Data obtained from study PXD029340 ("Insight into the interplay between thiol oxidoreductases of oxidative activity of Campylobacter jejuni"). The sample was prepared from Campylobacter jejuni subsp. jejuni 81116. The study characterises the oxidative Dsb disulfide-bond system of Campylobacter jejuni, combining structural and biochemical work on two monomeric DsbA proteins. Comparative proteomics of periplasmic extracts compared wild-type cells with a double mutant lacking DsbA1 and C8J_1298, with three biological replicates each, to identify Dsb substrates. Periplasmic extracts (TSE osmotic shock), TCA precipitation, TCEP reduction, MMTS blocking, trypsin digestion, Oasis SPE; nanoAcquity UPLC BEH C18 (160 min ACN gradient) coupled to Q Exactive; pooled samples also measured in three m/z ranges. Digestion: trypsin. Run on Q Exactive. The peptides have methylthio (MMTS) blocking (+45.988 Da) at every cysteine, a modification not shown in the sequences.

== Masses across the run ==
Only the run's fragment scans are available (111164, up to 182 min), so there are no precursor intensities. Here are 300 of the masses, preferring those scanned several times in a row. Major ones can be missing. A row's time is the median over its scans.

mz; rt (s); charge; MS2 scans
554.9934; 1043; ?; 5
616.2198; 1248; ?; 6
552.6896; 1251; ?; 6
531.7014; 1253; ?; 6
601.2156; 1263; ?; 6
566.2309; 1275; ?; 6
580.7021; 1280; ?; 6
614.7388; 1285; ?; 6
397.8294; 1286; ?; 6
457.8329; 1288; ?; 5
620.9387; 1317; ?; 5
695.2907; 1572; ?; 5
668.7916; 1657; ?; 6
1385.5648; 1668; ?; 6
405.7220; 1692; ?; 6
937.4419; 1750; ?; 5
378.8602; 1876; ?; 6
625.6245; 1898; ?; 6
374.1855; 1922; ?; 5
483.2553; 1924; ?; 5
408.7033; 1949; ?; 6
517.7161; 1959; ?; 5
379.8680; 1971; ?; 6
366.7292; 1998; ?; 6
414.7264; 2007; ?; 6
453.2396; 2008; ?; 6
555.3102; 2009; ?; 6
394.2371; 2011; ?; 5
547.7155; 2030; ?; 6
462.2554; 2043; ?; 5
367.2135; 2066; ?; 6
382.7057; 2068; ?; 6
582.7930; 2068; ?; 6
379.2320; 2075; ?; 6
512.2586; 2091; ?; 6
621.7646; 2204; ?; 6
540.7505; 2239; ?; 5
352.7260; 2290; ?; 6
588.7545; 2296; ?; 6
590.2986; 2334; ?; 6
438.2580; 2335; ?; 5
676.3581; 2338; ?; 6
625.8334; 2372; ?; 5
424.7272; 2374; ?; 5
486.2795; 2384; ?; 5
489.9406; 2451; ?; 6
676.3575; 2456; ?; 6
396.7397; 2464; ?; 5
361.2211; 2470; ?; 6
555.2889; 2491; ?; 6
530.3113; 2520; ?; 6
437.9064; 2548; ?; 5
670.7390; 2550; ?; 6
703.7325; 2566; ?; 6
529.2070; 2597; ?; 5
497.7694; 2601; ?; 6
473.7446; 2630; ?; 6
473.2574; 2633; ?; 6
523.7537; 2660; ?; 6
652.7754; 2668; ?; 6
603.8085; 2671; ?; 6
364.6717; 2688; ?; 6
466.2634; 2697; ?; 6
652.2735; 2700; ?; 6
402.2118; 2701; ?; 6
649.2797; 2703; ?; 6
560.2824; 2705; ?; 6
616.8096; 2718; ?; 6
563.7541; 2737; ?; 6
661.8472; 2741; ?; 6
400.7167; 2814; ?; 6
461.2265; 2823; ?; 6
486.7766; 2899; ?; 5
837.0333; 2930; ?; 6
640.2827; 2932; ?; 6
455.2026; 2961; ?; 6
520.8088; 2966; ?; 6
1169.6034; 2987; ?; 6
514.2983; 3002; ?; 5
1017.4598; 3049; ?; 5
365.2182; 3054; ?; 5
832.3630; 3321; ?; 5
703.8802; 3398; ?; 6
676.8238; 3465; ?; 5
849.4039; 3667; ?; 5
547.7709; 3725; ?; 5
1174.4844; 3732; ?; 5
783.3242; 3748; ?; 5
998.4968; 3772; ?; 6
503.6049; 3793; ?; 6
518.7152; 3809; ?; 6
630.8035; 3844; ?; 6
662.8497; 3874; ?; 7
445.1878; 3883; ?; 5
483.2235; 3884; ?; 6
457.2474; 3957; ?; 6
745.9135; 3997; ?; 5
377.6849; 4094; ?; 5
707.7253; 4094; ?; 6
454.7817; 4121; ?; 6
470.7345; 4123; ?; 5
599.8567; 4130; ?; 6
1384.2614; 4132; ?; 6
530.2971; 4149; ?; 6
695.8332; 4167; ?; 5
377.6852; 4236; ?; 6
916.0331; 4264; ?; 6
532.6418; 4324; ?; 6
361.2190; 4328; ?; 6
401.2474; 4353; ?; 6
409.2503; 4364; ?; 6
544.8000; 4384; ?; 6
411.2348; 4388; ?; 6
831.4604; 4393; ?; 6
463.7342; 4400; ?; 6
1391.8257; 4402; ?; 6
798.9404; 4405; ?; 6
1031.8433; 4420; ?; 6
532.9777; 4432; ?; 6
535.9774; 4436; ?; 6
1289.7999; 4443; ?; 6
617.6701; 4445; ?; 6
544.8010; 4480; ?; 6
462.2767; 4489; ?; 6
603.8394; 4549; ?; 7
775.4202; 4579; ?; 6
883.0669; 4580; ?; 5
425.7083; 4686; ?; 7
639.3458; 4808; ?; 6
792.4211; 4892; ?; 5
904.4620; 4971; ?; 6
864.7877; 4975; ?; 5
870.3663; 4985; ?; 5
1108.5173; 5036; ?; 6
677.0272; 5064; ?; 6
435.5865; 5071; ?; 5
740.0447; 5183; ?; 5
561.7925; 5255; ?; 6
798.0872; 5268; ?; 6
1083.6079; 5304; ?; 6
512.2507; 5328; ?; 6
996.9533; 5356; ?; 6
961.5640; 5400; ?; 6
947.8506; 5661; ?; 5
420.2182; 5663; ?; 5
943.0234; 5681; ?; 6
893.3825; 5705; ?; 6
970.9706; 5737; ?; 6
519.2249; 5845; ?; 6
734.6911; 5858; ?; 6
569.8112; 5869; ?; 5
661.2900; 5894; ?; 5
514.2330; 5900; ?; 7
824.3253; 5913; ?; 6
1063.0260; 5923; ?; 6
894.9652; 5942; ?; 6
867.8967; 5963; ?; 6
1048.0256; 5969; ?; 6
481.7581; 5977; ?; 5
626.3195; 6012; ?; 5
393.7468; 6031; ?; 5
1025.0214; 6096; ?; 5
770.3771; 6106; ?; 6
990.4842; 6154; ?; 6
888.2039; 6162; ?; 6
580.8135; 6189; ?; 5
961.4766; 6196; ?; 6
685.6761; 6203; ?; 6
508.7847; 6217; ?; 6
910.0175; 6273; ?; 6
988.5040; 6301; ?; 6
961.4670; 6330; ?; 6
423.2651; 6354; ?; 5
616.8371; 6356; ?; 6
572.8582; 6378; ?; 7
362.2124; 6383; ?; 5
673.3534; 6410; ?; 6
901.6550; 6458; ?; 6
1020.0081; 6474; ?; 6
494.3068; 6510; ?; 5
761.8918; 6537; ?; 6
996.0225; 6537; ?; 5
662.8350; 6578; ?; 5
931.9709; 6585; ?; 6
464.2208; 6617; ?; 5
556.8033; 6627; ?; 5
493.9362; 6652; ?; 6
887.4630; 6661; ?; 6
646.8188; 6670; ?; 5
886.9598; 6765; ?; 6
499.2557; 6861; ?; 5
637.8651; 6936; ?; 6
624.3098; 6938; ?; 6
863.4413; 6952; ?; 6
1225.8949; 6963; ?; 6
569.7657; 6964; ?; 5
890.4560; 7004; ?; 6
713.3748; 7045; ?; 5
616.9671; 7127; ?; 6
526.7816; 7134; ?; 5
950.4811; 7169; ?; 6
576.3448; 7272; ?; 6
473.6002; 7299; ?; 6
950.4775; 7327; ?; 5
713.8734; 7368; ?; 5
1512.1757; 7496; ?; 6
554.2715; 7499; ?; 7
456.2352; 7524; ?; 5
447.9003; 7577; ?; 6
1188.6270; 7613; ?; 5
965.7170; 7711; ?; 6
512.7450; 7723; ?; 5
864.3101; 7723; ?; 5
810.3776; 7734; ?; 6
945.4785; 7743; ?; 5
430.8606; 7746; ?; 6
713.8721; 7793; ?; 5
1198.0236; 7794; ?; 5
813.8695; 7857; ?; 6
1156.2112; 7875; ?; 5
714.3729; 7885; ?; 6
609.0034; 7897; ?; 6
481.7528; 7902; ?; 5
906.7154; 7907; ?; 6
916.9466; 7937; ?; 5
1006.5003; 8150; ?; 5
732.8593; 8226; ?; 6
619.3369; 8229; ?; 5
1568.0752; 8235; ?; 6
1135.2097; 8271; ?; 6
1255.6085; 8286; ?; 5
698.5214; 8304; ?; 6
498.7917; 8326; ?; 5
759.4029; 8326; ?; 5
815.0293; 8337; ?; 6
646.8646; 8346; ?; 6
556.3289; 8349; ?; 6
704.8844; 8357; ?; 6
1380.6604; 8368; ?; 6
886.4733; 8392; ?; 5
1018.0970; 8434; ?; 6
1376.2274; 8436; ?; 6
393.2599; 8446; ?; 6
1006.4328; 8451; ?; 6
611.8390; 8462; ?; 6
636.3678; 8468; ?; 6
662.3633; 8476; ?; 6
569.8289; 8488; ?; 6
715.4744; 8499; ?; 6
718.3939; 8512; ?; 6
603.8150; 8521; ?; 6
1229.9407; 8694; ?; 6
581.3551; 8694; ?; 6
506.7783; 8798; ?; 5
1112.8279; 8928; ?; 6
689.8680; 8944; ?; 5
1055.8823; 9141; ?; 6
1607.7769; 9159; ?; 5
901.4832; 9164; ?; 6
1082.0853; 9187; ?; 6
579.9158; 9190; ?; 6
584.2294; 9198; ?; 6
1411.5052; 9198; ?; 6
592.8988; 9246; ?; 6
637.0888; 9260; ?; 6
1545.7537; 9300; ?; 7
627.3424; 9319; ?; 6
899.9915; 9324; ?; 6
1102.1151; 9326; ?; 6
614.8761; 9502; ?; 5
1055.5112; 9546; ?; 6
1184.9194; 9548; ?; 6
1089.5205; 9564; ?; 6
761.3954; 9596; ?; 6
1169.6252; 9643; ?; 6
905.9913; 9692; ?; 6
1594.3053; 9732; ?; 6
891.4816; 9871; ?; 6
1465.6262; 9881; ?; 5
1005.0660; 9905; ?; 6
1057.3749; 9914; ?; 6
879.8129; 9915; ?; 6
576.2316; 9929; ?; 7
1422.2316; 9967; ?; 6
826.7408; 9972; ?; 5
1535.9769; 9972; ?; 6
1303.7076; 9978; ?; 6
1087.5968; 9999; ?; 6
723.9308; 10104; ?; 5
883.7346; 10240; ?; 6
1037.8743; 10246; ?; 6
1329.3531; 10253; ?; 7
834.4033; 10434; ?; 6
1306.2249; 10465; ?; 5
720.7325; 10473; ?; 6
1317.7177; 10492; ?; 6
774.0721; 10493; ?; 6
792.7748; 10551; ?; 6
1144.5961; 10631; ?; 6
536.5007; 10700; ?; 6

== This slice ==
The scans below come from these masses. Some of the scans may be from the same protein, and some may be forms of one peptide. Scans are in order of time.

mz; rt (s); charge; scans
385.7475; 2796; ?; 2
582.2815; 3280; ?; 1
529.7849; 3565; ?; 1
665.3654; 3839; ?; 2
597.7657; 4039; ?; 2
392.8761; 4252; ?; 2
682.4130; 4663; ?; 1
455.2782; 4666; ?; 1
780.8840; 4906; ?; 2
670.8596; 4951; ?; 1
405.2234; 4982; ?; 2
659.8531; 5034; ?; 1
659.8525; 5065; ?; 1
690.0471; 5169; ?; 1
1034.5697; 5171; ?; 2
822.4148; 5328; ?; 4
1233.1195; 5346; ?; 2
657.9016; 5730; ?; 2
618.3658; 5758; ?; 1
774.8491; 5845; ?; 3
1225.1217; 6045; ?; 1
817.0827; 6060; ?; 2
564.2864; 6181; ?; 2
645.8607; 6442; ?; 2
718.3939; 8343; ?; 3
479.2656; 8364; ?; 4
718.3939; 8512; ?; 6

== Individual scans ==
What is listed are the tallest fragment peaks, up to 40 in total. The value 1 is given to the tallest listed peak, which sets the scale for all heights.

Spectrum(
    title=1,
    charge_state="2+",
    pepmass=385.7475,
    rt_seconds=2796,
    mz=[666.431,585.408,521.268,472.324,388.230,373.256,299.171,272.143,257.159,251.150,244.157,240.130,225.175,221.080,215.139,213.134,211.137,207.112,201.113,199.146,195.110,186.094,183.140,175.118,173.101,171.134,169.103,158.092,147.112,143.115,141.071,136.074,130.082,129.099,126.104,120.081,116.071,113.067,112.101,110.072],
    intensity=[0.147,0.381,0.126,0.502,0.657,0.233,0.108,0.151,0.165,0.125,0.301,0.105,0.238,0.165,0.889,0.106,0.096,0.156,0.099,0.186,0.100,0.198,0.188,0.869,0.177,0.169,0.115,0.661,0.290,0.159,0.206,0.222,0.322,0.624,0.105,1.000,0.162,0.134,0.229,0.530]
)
Peptide call: NALVVVR 95%
From: Lipoprotein (APU83_07355, A0A5T0Z7V4)
Peak labels: 158.092 is a2; 175.118 is y1; 257.159 is y2-NH3; 299.171 is b3; 373.256 is y3; 472.324 is y4; 585.408 is y5

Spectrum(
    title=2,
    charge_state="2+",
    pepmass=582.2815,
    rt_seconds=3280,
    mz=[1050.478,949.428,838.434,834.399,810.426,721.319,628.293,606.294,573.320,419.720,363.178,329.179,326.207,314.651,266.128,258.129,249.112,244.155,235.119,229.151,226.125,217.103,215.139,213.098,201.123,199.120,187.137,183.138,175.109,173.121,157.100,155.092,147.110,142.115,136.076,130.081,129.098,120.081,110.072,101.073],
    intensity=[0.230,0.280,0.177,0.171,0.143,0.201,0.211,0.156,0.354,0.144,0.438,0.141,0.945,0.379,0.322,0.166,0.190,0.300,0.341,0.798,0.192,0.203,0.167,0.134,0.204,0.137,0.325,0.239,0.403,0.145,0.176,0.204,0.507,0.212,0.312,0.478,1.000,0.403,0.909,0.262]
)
Peptide call: ITDLDMEQAK 99%
From: D-3-phosphoglycerate dehydrogenase (BGL21_03880, A0A5T0QDU7)
Peak labels: 201.123 is y2-NH3; 215.139 is b2; 329.179 is y3-NH3; 606.294 is y5; 721.319 is y6; 834.399 is y7; 949.428 is y8; 1050.478 is y9

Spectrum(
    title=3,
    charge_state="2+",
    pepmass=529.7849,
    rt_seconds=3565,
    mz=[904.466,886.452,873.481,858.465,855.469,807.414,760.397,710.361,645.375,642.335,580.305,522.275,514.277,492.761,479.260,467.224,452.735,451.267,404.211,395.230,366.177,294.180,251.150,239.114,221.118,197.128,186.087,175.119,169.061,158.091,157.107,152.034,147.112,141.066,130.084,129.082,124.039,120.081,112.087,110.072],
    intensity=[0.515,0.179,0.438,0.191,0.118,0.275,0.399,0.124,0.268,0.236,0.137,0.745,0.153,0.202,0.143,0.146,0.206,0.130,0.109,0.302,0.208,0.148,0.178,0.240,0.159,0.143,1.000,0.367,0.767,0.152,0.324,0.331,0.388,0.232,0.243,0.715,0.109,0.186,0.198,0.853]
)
Peptide call: GQLDLHTFK 99%
From: Uncharacterized protein (GFF90_02140, A0A5C7E800)
Peak labels: 110.072 is imm(H); 120.081 is imm(F); 130.084 is y1-NH3; 147.112 is y1; 158.091 is a2; 169.061 is b2-NH3; 186.087 is b2; 239.114 is int(HT); 251.150 is int(LH); 294.180 is y2; 366.177 is int(DLH); 395.230 is y3; 467.224 is int(DLHT); 479.260 is int(LDLH); 492.761 is y8-NH3++; 514.277 is y4-H2O; 645.375 is y5; 760.397 is y6; 855.469 is y7-H2O; 873.481 is y7

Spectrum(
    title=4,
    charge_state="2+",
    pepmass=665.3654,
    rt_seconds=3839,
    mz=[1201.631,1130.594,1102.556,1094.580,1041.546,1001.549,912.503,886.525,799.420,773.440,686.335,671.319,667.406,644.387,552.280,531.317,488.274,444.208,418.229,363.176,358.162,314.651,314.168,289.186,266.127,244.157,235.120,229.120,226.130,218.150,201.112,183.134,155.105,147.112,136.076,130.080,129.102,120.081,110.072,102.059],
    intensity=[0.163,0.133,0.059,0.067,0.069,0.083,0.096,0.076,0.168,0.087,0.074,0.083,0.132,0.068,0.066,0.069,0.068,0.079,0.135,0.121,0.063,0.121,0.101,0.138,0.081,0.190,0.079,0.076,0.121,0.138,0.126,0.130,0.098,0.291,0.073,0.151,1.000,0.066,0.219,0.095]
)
Peptide call: KAEDIELIEAAK 99%
From: D-3-phosphoglycerate dehydrogenase (BGL21_03880, A0A5T0QDU7)
Peak labels: 129.102 is y1-H2O; 147.112 is y1; 218.150 is y2; 289.186 is y3; 358.162 is int(EDI); 418.229 is y4; 444.208 is b4; 531.317 is y5; 686.335 is b6; 773.440 is y7; 799.420 is b7; 886.525 is y8; 912.503 is b8; 1001.549 is y9; 1041.546 is b9; 1094.580 is b10-H2O; 1130.594 is y10; 1201.631 is y11

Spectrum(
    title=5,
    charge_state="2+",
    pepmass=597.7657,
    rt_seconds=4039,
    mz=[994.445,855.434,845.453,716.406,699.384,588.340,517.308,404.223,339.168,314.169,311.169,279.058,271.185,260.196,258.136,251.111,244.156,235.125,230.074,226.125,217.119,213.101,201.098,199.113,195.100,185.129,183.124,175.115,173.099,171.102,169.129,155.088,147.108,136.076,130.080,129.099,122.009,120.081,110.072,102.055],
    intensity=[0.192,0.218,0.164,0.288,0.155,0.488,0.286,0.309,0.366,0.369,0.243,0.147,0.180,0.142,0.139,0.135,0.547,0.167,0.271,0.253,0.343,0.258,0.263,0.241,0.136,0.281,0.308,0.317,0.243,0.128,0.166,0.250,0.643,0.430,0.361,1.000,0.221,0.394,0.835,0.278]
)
Peptide call: EACEQALSAAR 99%
From: D-3-phosphoglycerate dehydrogenase (BGL21_03880, A0A5T0QDU7)
Peak labels: 102.055 is a1; 404.223 is y4; 517.308 is y5; 588.340 is y6; 699.384 is y7-NH3; 716.406 is y7; 845.453 is y8; 994.445 is y9

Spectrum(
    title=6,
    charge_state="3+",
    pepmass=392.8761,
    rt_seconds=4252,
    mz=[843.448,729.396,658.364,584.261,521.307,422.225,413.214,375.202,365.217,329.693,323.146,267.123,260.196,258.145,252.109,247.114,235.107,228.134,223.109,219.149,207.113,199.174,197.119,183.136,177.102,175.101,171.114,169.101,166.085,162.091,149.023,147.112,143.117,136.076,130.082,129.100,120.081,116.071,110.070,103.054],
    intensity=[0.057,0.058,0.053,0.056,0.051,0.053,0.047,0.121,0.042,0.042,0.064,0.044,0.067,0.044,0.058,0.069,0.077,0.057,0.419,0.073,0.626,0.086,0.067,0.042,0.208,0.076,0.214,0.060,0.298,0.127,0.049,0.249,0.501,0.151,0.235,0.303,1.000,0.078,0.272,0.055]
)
Peptide call: SFVNAHNFLK 99%
From: D-3-phosphoglycerate dehydrogenase (BGL21_03880, A0A5T0QDU7)
Peak labels: 110.070 is imm(H); 120.081 is imm(F); 147.112 is y1; 207.113 is a2; 235.107 is b2; 252.109 is int(HN); 260.196 is y2; 323.146 is int(NAH); 375.202 is int(NFL); 422.225 is y7++; 521.307 is y4; 658.364 is y5; 729.396 is y6; 843.448 is y7

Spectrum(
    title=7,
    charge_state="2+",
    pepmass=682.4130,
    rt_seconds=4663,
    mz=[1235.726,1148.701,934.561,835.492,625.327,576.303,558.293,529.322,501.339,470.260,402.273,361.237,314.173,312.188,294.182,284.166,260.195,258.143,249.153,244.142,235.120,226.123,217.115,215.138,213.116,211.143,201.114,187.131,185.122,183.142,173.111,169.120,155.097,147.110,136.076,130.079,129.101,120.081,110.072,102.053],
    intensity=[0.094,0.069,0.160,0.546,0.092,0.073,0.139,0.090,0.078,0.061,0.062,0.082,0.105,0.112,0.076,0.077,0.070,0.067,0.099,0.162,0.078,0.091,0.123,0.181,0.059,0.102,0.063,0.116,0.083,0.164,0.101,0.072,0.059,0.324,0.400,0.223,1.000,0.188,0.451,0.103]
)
Peptide call: KSTIVPLTYTIK 99%
From: Uncharacterized protein (GFF90_02140, A0A5C7E800)
Peak labels: 129.101 is y1-H2O; 136.076 is imm(Y); 147.110 is y1; 260.195 is y2; 361.237 is y3; 576.303 is int(PLTYT); 835.492 is y7; 934.561 is y8; 1148.701 is y10; 1235.726 is y11

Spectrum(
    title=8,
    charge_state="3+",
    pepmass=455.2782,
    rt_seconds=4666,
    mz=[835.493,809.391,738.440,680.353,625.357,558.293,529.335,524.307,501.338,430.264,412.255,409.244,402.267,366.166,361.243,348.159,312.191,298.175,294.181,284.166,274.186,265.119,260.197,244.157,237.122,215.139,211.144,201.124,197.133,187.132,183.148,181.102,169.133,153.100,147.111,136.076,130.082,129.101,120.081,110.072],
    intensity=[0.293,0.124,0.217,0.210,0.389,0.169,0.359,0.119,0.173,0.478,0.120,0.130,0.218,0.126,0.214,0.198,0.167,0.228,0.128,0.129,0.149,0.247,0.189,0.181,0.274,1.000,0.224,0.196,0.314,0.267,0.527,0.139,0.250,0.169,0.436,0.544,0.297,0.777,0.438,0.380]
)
Same neutral mass as scan 7, in a different charge state and at about the same time. Recurring here: scan 7's y1, y2, y3 and y7.
Peptide call: KSTIVPLTYTIK 99%
From: Uncharacterized protein (GFF90_02140, A0A5C7E800)
Peak labels: 129.101 is y1-H2O; 136.076 is imm(Y); 147.111 is y1; 260.197 is y2; 294.181 is int(PLT-H2O); 312.191 is int(PLT); 361.243 is y3; 366.166 is int(TYT); 409.244 is y7-H2O++; 412.255 is b4-H2O; 430.264 is b4; 501.338 is a5; 524.307 is y4; 529.335 is b5; 625.357 is y5; 738.440 is y6; 835.493 is y7

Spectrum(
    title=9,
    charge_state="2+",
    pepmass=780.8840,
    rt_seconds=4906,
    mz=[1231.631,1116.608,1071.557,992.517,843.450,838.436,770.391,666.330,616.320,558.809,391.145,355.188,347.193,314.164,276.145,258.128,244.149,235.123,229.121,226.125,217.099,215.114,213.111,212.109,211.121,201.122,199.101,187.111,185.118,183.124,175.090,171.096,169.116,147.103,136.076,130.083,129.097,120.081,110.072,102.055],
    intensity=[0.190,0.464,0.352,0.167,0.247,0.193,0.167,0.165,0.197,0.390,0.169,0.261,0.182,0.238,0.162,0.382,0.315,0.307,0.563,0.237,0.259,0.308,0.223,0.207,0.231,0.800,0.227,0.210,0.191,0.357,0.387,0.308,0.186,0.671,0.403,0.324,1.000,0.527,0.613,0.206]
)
Peptide call: SSTDVDINFLNHAK 55%
From: D-3-phosphoglycerate dehydrogenase (BGL21_03880, A0A5T0QDU7), if the peptide is right
Peak labels: 110.072 is imm(H); 120.081 is imm(F); 201.122 is y2-NH3; 391.145 is b4; 843.450 is y7; 1071.557 is y9

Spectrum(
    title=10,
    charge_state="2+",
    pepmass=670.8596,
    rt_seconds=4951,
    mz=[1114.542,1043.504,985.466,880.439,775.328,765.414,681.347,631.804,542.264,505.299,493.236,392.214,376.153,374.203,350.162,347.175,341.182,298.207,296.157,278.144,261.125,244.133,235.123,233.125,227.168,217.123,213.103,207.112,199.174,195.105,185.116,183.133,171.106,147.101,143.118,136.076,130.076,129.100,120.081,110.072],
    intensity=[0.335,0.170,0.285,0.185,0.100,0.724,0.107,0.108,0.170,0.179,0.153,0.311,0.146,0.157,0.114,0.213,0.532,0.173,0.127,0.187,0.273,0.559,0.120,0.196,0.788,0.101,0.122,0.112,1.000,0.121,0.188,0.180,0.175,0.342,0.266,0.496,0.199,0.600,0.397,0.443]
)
Peptide call: ILAYDPYISASK 99%
From: D-3-phosphoglycerate dehydrogenase (BGL21_03880, A0A5T0QDU7)
Peak labels: 136.076 is imm(Y); 374.203 is y4-H2O; 376.153 is int(YDP); 392.214 is y4; 505.299 is y5; 765.414 is y7; 880.439 is y8; 1043.504 is y9; 1114.542 is y10

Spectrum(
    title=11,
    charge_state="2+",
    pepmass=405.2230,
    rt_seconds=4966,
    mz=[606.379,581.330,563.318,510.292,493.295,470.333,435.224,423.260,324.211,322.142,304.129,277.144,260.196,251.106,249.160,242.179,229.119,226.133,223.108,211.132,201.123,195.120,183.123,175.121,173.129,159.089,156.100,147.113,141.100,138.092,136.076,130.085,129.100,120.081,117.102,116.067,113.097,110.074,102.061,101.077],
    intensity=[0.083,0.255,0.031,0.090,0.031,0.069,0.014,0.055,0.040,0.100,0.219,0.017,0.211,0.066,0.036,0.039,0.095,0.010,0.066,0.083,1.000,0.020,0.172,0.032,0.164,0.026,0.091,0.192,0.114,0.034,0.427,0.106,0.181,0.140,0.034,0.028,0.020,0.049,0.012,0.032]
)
Peptide call: DLASYLK 90%
From: Uncharacterized protein (GFF90_02140, A0A5C7E800)
Peak labels: 130.085 is y1-NH3; 136.076 is imm(Y); 147.113 is y1; 201.123 is a2; 229.119 is b2; 260.196 is y2; 304.129 is int(ASY-H2O); 322.142 is int(ASY); 423.260 is y3; 435.224 is int(LASY); 510.292 is y4; 563.318 is y5-H2O; 581.330 is y5

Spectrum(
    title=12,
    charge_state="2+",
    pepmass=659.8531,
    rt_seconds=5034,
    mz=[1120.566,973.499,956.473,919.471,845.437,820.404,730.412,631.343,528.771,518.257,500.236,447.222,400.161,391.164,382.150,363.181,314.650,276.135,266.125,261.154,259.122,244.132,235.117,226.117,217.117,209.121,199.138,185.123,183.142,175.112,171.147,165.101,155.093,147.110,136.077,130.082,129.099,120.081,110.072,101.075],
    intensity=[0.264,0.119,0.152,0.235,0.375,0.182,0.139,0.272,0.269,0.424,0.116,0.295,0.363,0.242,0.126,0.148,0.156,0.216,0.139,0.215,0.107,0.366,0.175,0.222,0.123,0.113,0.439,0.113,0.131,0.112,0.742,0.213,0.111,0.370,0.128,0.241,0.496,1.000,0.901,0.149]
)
Peptide call: VVFQDVIAGENK 99%
From: Uncharacterized protein (GFF90_02140, A0A5C7E800)
Peak labels: 120.081 is imm(F); 171.147 is a2; 244.132 is y2-NH3; 261.154 is y2; 276.135 is int(FQ); 391.164 is int(FQD); 447.222 is y4; 518.257 is y5; 631.343 is y6; 730.412 is y7; 845.437 is y8; 956.473 is y9-NH3; 973.499 is y9; 1120.566 is y10

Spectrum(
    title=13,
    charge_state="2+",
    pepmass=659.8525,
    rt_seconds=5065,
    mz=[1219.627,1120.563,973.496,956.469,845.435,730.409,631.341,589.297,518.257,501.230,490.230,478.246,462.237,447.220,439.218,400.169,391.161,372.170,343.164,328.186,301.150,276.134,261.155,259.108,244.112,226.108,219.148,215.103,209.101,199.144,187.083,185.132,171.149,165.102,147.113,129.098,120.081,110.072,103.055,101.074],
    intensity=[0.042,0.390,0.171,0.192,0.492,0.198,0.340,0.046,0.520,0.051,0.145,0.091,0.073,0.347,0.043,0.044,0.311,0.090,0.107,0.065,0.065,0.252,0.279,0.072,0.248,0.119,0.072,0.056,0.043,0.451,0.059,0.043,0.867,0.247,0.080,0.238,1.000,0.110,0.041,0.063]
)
The same precursor as scan 12. Recurring here: scan 12's y2, y4, y5, y6, y7, y8, y9 and y10.
Peptide call: VVFQDVIAGENK 99%
From: Uncharacterized protein (GFF90_02140, A0A5C7E800)
Peak labels: 120.081 is imm(F); 147.113 is y1; 171.149 is a2; 199.144 is b2; 215.103 is int(DV); 261.155 is y2; 276.134 is int(FQ); 328.186 is int(DVI); 343.164 is int(QDV); 391.161 is int(FQD); 447.220 is y4; 478.246 is y9-H2O++; 490.230 is int(VFQD); 501.230 is y5-NH3; 518.257 is y5; 589.297 is b5; 631.341 is y6; 730.409 is y7; 845.435 is y8; 956.469 is y9-NH3; 973.496 is y9; 1120.563 is y10; 1219.627 is y11

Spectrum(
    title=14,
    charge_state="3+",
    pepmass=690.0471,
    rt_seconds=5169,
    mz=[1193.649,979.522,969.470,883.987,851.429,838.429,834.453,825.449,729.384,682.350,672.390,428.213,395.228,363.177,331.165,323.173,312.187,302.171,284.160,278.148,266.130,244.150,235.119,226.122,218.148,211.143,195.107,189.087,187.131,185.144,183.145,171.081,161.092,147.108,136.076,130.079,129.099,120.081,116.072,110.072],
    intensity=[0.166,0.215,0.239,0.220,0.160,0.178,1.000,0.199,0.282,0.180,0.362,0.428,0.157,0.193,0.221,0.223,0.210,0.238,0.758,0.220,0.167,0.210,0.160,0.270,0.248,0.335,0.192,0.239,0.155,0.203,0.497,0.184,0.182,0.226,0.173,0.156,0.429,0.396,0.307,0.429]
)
Peptide call: STIVPLTYTIKDNKFEAK 90%
From: Uncharacterized protein (GFF90_02140, A0A5C7E800)
Peak labels: 120.081 is imm(F); 136.076 is imm(Y); 161.092 is a2; 189.087 is b2; 211.143 is int(PL); 218.148 is y2; 284.160 is b3-H2O; 302.171 is b3; 729.384 is y12++; 825.449 is y14-H2O++; 834.453 is y14++; 851.429 is y7; 883.987 is y15++; 979.522 is y8; 1193.649 is y10

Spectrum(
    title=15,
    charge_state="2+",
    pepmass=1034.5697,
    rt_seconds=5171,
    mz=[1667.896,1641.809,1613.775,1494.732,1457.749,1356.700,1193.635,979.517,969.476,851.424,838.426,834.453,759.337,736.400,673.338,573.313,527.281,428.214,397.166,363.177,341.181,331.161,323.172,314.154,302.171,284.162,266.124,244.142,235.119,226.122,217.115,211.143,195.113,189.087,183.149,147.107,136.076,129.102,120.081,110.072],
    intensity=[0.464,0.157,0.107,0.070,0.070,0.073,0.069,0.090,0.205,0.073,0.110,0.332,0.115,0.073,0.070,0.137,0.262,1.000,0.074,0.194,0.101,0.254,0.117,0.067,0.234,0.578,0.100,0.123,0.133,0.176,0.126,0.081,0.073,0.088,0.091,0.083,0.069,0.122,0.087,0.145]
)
The same neutral mass as scan 14, at another charge and at about the same time. Shared peaks include that scan's b2, b3, y7, y8, y10 and y14++.
Peptide call: STIVPLTYTIKDNKFEAK 99%
From: Uncharacterized protein (GFF90_02140, A0A5C7E800)
Peak labels: 120.081 is imm(F); 129.102 is y1-H2O; 136.076 is imm(Y); 189.087 is b2; 284.162 is b3-H2O; 302.171 is b3; 736.400 is y6; 834.453 is y14++; 851.424 is y7; 979.517 is y8; 1193.635 is y10; 1356.700 is y11; 1457.749 is y12; 1667.896 is y14

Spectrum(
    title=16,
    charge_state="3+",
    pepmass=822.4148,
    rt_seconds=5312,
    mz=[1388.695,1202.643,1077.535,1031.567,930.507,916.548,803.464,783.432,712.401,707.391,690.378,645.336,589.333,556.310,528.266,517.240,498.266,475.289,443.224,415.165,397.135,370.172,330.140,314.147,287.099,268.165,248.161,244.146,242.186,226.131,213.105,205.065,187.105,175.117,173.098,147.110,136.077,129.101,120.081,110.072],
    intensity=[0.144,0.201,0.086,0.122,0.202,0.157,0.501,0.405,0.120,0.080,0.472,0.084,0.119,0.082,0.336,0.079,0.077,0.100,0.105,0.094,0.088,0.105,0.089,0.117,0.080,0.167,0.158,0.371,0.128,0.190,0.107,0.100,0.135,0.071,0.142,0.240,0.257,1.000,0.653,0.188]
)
Peptide call: ATIKPSNAFM[Oxidation]GEGNDIITNNITK 99%
From: Uncharacterized protein (GFF90_02140, A0A5C7E800)
Peak labels: 120.081 is imm(F); 129.101 is y1-H2O; 147.110 is y1; 205.065 is int(M[Oxidation]G); 242.186 is int(IK); 248.161 is y2; 268.165 is b3-H2O; 287.099 is int(GND); 330.140 is int(TNN); 370.172 is int(PSNA); 443.224 is int(ITNN); 475.289 is y4; 517.240 is int(PSNAF); 589.333 is y5; 690.378 is y6; 712.401 is b7; 783.432 is b8; 803.464 is y7; 916.548 is y8; 930.507 is b9; 1031.567 is y9; 1077.535 is b10; 1202.643 is y11; 1388.695 is y13

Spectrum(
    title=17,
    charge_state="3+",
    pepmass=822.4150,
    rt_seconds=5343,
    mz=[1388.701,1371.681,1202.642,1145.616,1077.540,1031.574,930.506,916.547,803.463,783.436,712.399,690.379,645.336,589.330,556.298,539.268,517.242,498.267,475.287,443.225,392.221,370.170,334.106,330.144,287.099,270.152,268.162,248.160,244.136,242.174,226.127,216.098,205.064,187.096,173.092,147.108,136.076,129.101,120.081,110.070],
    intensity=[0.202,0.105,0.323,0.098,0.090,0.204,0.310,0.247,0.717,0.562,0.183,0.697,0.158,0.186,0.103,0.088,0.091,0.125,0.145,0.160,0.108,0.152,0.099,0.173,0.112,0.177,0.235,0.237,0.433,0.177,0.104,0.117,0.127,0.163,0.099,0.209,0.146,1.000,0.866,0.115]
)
The same precursor as scan 16. Shared peaks include that scan's y4, y5, y6, y7, y8, y9, y11 and y13.
Peptide call: ATIKPSNAFM[Oxidation]GEGNDIITNNITK 99%
From: Uncharacterized protein (GFF90_02140, A0A5C7E800)
Peak labels: 120.081 is imm(F); 129.101 is y1-H2O; 173.092 is b2; 205.064 is int(M[Oxidation]G); 216.098 is int(TN); 248.160 is y2; 268.162 is b3-H2O; 287.099 is int(GND); 334.106 is int(M[Oxidation]GE); 370.170 is int(PSNA); 392.221 is b8++; 443.225 is int(ITNN); 475.287 is y4; 517.242 is int(PSNAF); 539.268 is b10++; 589.330 is y5; 690.379 is y6; 712.399 is b7; 783.436 is b8; 803.463 is y7; 916.547 is y8; 930.506 is b9; 1031.574 is y9; 1077.540 is b10; 1145.616 is y10; 1202.642 is y11; 1371.681 is y13-NH3; 1388.701 is y13

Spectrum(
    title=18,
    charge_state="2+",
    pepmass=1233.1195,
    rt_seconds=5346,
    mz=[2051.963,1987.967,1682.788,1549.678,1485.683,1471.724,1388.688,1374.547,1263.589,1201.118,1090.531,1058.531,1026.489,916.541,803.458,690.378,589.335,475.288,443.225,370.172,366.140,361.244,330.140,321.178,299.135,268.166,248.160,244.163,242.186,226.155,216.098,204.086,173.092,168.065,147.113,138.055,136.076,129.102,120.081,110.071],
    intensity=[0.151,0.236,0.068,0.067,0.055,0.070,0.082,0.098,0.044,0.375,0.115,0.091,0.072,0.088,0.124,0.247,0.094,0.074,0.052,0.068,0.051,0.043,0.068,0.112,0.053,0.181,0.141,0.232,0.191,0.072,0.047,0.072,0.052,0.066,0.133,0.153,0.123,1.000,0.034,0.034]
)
The same neutral mass as scan 17, in a different charge state and at about the same time. Shared peaks include scan 17's b2, y2, y4, y5, y6, y7, y8 and y13.
Peptide call: ATIKPSNAFM[Oxidation]GEGNDIITNNITK 99%
From: Uncharacterized protein (GFF90_02140, A0A5C7E800)
Peak labels: 120.081 is imm(F); 129.102 is y1-H2O; 147.113 is y1; 173.092 is b2; 248.160 is y2; 268.166 is b3-H2O; 299.135 is int(PSN); 330.140 is int(TNN); 361.244 is y3; 370.172 is int(PSNA); 443.225 is int(ITNN); 475.288 is y4; 589.335 is y5; 690.378 is y6; 803.458 is y7; 916.541 is y8; 1026.489 is y19++; 1058.531 is y20-CH4SO++; 1090.531 is y20++; 1201.118 is precursor-CH4SO++; 1263.589 is b12; 1388.688 is y13; 1549.678 is b15; 1682.788 is y15; 1987.967 is y19-CH4SO; 2051.963 is y19

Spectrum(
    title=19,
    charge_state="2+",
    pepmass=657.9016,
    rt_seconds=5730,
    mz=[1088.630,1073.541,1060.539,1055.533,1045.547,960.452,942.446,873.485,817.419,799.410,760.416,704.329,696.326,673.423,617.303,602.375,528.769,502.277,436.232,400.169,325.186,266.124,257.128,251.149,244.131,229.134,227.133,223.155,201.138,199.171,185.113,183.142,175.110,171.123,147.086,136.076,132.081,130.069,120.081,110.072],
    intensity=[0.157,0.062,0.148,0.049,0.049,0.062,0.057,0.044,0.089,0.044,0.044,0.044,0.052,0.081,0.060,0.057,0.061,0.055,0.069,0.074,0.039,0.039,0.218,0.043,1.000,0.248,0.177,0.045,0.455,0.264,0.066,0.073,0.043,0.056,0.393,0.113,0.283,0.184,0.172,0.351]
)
Peptide call: IISTNIALQTLK 90%
From: Lipoprotein (APU83_07355, A0A5T0Z7V4)
Peak labels: 602.375 is y5; 673.423 is y6; 1088.630 is y10

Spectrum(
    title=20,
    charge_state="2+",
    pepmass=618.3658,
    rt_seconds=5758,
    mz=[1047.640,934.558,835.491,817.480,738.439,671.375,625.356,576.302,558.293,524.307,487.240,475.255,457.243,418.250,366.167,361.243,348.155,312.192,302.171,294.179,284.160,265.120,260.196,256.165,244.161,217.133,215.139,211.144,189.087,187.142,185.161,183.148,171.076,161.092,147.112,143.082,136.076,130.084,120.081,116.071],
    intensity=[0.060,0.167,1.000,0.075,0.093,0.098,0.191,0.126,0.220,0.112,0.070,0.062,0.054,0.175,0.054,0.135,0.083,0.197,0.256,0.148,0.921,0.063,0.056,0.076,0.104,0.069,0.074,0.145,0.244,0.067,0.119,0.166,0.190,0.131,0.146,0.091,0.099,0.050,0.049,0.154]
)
Against scan 7, this peptide measures about 128.09 Da lighter. The peaks in common include scan 7's y1, y2, y3, y7 and y8.
Peptide call: STIVPLTYTIK 99%
From: Uncharacterized protein (GFF90_02140, A0A5C7E800)
Peak labels: 136.076 is imm(Y); 147.112 is y1; 161.092 is a2; 171.076 is b2-H2O; 183.148 is int(PL-CO); 189.087 is b2; 211.144 is int(PL); 215.139 is int(TI); 260.196 is y2; 265.120 is int(TY); 284.160 is b3-H2O; 294.179 is int(PLT-H2O); 302.171 is b3; 312.192 is int(PLT); 348.155 is int(TYT-H2O); 361.243 is y3; 366.167 is int(TYT); 418.250 is y7++; 475.255 is int(PLTY); 524.307 is y4; 576.302 is int(PLTYT); 625.356 is y5; 738.439 is y6; 817.480 is y7-H2O; 835.491 is y7; 934.558 is y8; 1047.640 is y9

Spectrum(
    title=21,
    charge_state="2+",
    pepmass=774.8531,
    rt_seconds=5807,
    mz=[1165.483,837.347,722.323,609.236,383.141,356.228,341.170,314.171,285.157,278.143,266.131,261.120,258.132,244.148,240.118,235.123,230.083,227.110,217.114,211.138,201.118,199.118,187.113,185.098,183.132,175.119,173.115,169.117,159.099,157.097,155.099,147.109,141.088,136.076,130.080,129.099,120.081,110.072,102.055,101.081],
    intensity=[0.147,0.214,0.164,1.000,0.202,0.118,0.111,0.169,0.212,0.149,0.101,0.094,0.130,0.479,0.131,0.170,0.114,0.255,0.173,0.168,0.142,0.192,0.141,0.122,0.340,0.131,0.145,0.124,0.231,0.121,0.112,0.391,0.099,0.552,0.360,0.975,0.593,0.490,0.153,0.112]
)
Peptide call: AGVGVDNVDIPECSK 90%
From: D-3-phosphoglycerate dehydrogenase (BGL21_03880, A0A5T0QDU7)
Peak labels: 102.055 is imm(E); 285.157 is b4; 383.141 is y3; 609.236 is y5; 722.323 is y6; 837.347 is y7; 1165.483 is y10

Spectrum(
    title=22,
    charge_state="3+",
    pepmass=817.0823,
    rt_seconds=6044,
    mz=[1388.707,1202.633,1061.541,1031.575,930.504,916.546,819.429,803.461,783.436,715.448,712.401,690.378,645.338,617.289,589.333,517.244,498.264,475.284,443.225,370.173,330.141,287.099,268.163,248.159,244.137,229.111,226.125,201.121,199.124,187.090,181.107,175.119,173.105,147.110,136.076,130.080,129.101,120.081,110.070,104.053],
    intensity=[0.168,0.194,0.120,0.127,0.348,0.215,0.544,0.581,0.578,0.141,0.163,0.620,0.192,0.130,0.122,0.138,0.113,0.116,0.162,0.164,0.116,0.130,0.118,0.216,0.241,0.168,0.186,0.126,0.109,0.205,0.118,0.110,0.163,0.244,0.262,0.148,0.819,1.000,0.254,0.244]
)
Against scan 16, the neutral mass is about 16.00 Da lighter. Recurring here: scan 16's y4, y5, y6, y7, y8, y9, y11 and y13. Shifted by that mass: that scan's b10 to 1061.541.
Peptide call: ATIKPSNAFMGEGNDIITNNITK 99%
From: Uncharacterized protein (GFF90_02140, A0A5C7E800)
Peak labels: 104.053 is imm(M); 120.081 is imm(F); 129.101 is y1-H2O; 147.110 is y1; 199.124 is b4-NH3++; 248.159 is y2; 268.163 is b3-H2O; 287.099 is int(GND); 330.141 is int(TNN); 370.173 is int(PSNA); 443.225 is int(ITNN); 475.284 is y4; 517.244 is int(PSNAF); 589.333 is y5; 690.378 is y6; 712.401 is b7; 783.436 is b8; 803.461 is y7; 916.546 is y8; 930.504 is b9; 1031.575 is y9; 1061.541 is b10; 1202.633 is y11; 1388.707 is y13

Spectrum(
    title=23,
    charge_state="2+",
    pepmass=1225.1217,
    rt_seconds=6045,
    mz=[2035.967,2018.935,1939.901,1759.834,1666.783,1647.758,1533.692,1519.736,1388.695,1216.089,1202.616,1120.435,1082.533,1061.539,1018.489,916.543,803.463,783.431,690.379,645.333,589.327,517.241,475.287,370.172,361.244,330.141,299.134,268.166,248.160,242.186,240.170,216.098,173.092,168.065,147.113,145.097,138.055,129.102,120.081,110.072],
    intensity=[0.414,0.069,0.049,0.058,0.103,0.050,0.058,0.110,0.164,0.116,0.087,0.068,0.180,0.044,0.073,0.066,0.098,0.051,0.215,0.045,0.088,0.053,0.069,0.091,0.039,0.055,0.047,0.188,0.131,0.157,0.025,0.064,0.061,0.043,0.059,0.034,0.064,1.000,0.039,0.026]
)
Same neutral mass as scan 22, at another charge and at about the same time. Recurring here: scan 22's y2, y4, y5, y6, y7, y8, y11 and y13.
Peptide call: ATIKPSNAFMGEGNDIITNNITK 99%
From: Uncharacterized protein (GFF90_02140, A0A5C7E800)
Peak labels: 120.081 is imm(F); 129.102 is y1-H2O; 145.097 is a2; 147.113 is y1; 173.092 is b2; 216.098 is int(TN); 242.186 is int(IK); 248.160 is y2; 268.166 is b3-H2O; 299.134 is int(PSN); 330.141 is int(TNN); 361.244 is y3; 370.172 is int(PSNA); 475.287 is y4; 517.241 is int(PSNAF); 589.327 is y5; 690.379 is y6; 783.431 is b8; 803.463 is y7; 916.543 is y8; 1018.489 is y19++; 1061.539 is b10; 1082.533 is y20++; 1202.616 is y11; 1388.695 is y13; 1519.736 is y14; 1533.692 is b15; 1666.783 is y15; 2018.935 is y19-NH3; 2035.967 is y19

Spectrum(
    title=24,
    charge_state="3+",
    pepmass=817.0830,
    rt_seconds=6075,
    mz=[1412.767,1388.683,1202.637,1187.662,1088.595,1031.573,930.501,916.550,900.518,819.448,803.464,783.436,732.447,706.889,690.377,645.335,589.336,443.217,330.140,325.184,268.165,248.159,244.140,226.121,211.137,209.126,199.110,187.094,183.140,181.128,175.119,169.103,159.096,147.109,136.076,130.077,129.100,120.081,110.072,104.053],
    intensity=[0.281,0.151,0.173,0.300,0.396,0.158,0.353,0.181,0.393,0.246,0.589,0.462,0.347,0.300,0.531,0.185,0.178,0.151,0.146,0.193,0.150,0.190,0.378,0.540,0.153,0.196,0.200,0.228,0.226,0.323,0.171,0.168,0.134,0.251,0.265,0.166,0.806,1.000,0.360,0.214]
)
Same neutral mass as scan 23, at another charge. Shared peaks include scan 23's b8, y2, y5, y6, y7, y8, y11 and y13.
Peptide call: ATIKPSNAFMGEGNDIITNNITK 99%
From: Uncharacterized protein (GFF90_02140, A0A5C7E800)
Peak labels: 104.053 is imm(M); 120.081 is imm(F); 129.100 is y1-H2O; 181.128 is y3++; 248.159 is y2; 268.165 is b3-H2O; 330.140 is int(TNN); 589.336 is y5; 690.377 is y6; 783.436 is b8; 803.464 is y7; 916.550 is y8; 930.501 is b9; 1031.573 is y9; 1202.637 is y11; 1388.683 is y13

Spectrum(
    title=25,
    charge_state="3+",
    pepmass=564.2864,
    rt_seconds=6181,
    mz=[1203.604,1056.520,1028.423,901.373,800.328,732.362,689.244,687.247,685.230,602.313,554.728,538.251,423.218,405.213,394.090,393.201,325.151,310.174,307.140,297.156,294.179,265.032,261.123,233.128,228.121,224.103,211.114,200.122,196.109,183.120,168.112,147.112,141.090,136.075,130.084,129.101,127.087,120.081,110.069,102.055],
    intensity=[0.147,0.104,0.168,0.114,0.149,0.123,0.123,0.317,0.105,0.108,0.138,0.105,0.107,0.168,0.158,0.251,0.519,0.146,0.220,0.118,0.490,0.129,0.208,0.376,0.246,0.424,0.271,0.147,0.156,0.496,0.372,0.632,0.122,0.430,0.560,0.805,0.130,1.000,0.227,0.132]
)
Peptide call: LNPYFNFDKEIYK 90%
From: 2,3,4,5-tetrahydropyridine-2,6-dicarboxylate N-succinyltransferase (dapD, Q0P823)
Peak labels: 102.055 is imm(E); 120.081 is imm(F); 129.101 is y1-H2O; 130.084 is y1-NH3; 136.075 is imm(Y); 147.112 is y1; 310.174 is y2; 602.313 is y9++; 732.362 is y11++; 1056.520 is y8; 1203.604 is y9

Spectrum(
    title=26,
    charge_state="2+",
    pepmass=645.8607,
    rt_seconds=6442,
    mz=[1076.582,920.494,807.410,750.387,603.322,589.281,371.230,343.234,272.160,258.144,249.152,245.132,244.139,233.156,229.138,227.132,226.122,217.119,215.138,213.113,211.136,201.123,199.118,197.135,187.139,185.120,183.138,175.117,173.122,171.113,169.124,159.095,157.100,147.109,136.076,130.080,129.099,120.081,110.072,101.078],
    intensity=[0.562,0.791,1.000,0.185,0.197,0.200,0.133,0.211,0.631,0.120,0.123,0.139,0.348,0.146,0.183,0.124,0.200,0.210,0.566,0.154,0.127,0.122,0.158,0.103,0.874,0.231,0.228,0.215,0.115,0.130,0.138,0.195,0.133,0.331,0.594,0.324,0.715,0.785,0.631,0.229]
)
Peptide call: TLGVIGFGNIGSR 99%
From: D-3-phosphoglycerate dehydrogenase (BGL21_03880, A0A5T0QDU7)
Peak labels: 120.081 is imm(F); 171.113 is int(LG); 175.117 is y1; 215.138 is b2; 244.139 is y2-H2O; 258.144 is int(IGS); 272.160 is b3; 343.234 is a4; 371.230 is b4; 603.322 is y6; 750.387 is y7; 807.410 is y8; 920.494 is y9; 1076.582 is y11

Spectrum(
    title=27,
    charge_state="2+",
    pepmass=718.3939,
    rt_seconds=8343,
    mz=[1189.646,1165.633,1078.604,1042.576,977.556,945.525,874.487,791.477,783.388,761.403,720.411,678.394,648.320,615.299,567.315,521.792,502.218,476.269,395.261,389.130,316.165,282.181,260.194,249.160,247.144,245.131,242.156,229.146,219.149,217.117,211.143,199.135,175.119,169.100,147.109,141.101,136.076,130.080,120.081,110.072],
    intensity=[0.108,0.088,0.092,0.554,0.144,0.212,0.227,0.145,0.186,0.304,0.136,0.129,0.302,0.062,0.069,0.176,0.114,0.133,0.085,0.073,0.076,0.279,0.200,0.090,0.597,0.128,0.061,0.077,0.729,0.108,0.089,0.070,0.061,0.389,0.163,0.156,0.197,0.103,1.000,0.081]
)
Peptide call: VFFPALLGDTDIK 99%
From: Uncharacterized protein (GFF90_02140, A0A5C7E800)
Peak labels: 120.081 is imm(F); 219.149 is a2; 247.144 is b2; 260.194 is y2; 282.181 is int(PAL); 316.165 is int(FPA); 389.130 is int(GDTD); 476.269 is y4; 521.792 is y10++; 567.315 is int(PALLGD); 648.320 is y6; 761.403 is y7; 874.487 is y8; 945.525 is y9; 1042.576 is y10; 1189.646 is y11

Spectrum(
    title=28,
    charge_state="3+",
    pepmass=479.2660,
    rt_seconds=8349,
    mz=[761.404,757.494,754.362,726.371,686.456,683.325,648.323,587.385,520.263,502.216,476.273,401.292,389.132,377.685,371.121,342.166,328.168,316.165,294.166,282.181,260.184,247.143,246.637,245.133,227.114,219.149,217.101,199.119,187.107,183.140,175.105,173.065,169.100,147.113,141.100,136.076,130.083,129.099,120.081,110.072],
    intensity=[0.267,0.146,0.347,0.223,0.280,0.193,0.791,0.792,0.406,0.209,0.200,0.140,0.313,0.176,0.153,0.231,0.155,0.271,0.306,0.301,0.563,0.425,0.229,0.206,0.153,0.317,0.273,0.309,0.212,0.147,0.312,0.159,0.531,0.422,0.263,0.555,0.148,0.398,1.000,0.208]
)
Same neutral mass as scan 27, at another charge and at about the same time. Shared peaks include that scan's b2, y4, y6 and y7.
Peptide call: VFFPALLGDTDIK 90%
From: Uncharacterized protein (GFF90_02140, A0A5C7E800)
Peak labels: 120.081 is imm(F); 147.113 is y1; 219.149 is a2; 247.143 is b2; 282.181 is int(PAL); 316.165 is int(FPA); 389.132 is int(GDTD); 476.273 is y4; 648.323 is y6; 761.404 is y7

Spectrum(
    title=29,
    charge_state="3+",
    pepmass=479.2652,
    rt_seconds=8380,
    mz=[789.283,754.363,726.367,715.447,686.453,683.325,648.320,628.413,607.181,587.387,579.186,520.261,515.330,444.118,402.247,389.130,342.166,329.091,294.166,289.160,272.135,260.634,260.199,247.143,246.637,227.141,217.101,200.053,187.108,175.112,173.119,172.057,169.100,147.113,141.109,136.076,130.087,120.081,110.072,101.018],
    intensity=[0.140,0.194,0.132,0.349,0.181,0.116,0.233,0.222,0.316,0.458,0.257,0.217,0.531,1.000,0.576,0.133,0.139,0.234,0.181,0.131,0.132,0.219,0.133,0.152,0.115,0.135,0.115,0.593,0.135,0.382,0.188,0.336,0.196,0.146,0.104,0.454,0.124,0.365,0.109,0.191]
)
The same neutral mass as scan 27, in a different charge state. Shared peaks include that scan's b2, y2 and y6.
Peptide call: VFFPALLGDTDIK 90%
From: Uncharacterized protein (GFF90_02140, A0A5C7E800)
Peak labels: 120.081 is imm(F); 130.087 is y1-NH3; 147.113 is y1; 247.143 is b2; 260.199 is y2; 648.320 is y6

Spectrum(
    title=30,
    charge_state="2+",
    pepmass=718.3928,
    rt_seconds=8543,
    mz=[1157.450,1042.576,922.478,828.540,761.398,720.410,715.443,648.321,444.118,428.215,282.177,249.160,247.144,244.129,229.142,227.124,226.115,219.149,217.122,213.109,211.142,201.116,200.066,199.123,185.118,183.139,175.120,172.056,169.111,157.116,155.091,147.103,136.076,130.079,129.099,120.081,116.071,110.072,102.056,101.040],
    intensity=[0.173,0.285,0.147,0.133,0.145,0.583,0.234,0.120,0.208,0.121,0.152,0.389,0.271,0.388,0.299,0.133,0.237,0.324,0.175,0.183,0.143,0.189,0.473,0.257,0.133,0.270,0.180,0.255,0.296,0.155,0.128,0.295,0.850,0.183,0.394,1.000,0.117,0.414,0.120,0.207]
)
Same precursor as scan 27, but 3 min later. Shared peaks include scan 27's b2, y6, y7 and y10.
Peptide call: VFFPALLGDTDIK 90%
From: Uncharacterized protein (GFF90_02140, A0A5C7E800)
Peak labels: 120.081 is imm(F); 219.149 is a2; 247.144 is b2; 648.321 is y6; 761.398 is y7; 1042.576 is y10

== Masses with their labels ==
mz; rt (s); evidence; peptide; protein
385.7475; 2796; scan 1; NALVVVR; Lipoprotein (A0A5T0Z7V4)
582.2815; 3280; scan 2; ITDLDMEQAK; D-3-phosphoglycerate dehydrogenase (A0A5T0QDU7)
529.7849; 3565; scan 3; GQLDLHTFK; Uncharacterized protein (A0A5C7E800)
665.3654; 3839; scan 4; KAEDIELIEAAK; D-3-phosphoglycerate dehydrogenase (A0A5T0QDU7)
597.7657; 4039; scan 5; EACEQALSAAR; D-3-phosphoglycerate dehydrogenase (A0A5T0QDU7)
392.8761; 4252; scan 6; SFVNAHNFLK; D-3-phosphoglycerate dehydrogenase (A0A5T0QDU7)
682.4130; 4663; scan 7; KSTIVPLTYTIK; Uncharacterized protein (A0A5C7E800)
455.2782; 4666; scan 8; KSTIVPLTYTIK; Uncharacterized protein (A0A5C7E800)
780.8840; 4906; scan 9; SSTDVDINFLNHAK (uncertain); D-3-phosphoglycerate dehydrogenase (A0A5T0QDU7), if the peptide is right
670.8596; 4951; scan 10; ILAYDPYISASK; D-3-phosphoglycerate dehydrogenase (A0A5T0QDU7)
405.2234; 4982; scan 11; DLASYLK; Uncharacterized protein (A0A5C7E800)
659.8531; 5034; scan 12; VVFQDVIAGENK; Uncharacterized protein (A0A5C7E800)
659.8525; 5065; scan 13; VVFQDVIAGENK; Uncharacterized protein (A0A5C7E800)
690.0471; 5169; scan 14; STIVPLTYTIKDNKFEAK; Uncharacterized protein (A0A5C7E800)
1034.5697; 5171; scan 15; STIVPLTYTIKDNKFEAK; Uncharacterized protein (A0A5C7E800)
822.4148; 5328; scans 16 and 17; ATIKPSNAFM[Oxidation]GEGNDIITNNITK; Uncharacterized protein (A0A5C7E800)
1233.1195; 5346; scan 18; ATIKPSNAFM[Oxidation]GEGNDIITNNITK; Uncharacterized protein (A0A5C7E800)
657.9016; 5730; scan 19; IISTNIALQTLK; Lipoprotein (A0A5T0Z7V4)
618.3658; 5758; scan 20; STIVPLTYTIK; Uncharacterized protein (A0A5C7E800)
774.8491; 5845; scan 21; AGVGVDNVDIPECSK; D-3-phosphoglycerate dehydrogenase (A0A5T0QDU7)
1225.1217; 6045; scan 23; ATIKPSNAFMGEGNDIITNNITK; Uncharacterized protein (A0A5C7E800)
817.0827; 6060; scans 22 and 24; ATIKPSNAFMGEGNDIITNNITK; Uncharacterized protein (A0A5C7E800)
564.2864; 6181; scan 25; LNPYFNFDKEIYK; dapD
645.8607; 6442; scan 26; TLGVIGFGNIGSR; D-3-phosphoglycerate dehydrogenase (A0A5T0QDU7)
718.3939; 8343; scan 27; VFFPALLGDTDIK; Uncharacterized protein (A0A5C7E800)
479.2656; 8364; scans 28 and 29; VFFPALLGDTDIK; Uncharacterized protein (A0A5C7E800)
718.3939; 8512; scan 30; VFFPALLGDTDIK; Uncharacterized protein (A0A5C7E800)

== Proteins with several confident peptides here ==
- Scans 1 and 19: 2 peptides of Lipoprotein (APU83_07355, A0A5T0Z7V4). These scans cover residues 299-310 and 432-438 of its 453 residues.
- Scans 2, 4, 5, 6, 10, 21 and 26: 7 peptides of D-3-phosphoglycerate dehydrogenase (BGL21_03880, A0A5T0QDU7). These scans cover residues 21-32, 73-87, 117-126, 145-157, 169-190 and 297-307 of its 527 residues. Scan 9 may belong here too.
- Scans 3, 7, 8, 11, 12, 13, 14, 15, 16, 17, 18, 20, 22, 23, 24, 27, 28, 29 and 30: 8 peptides of Uncharacterized protein (GFF90_02140, A0A5C7E800). These scans cover residues 60-66, 70-117 and 129-156 of its 190 residues.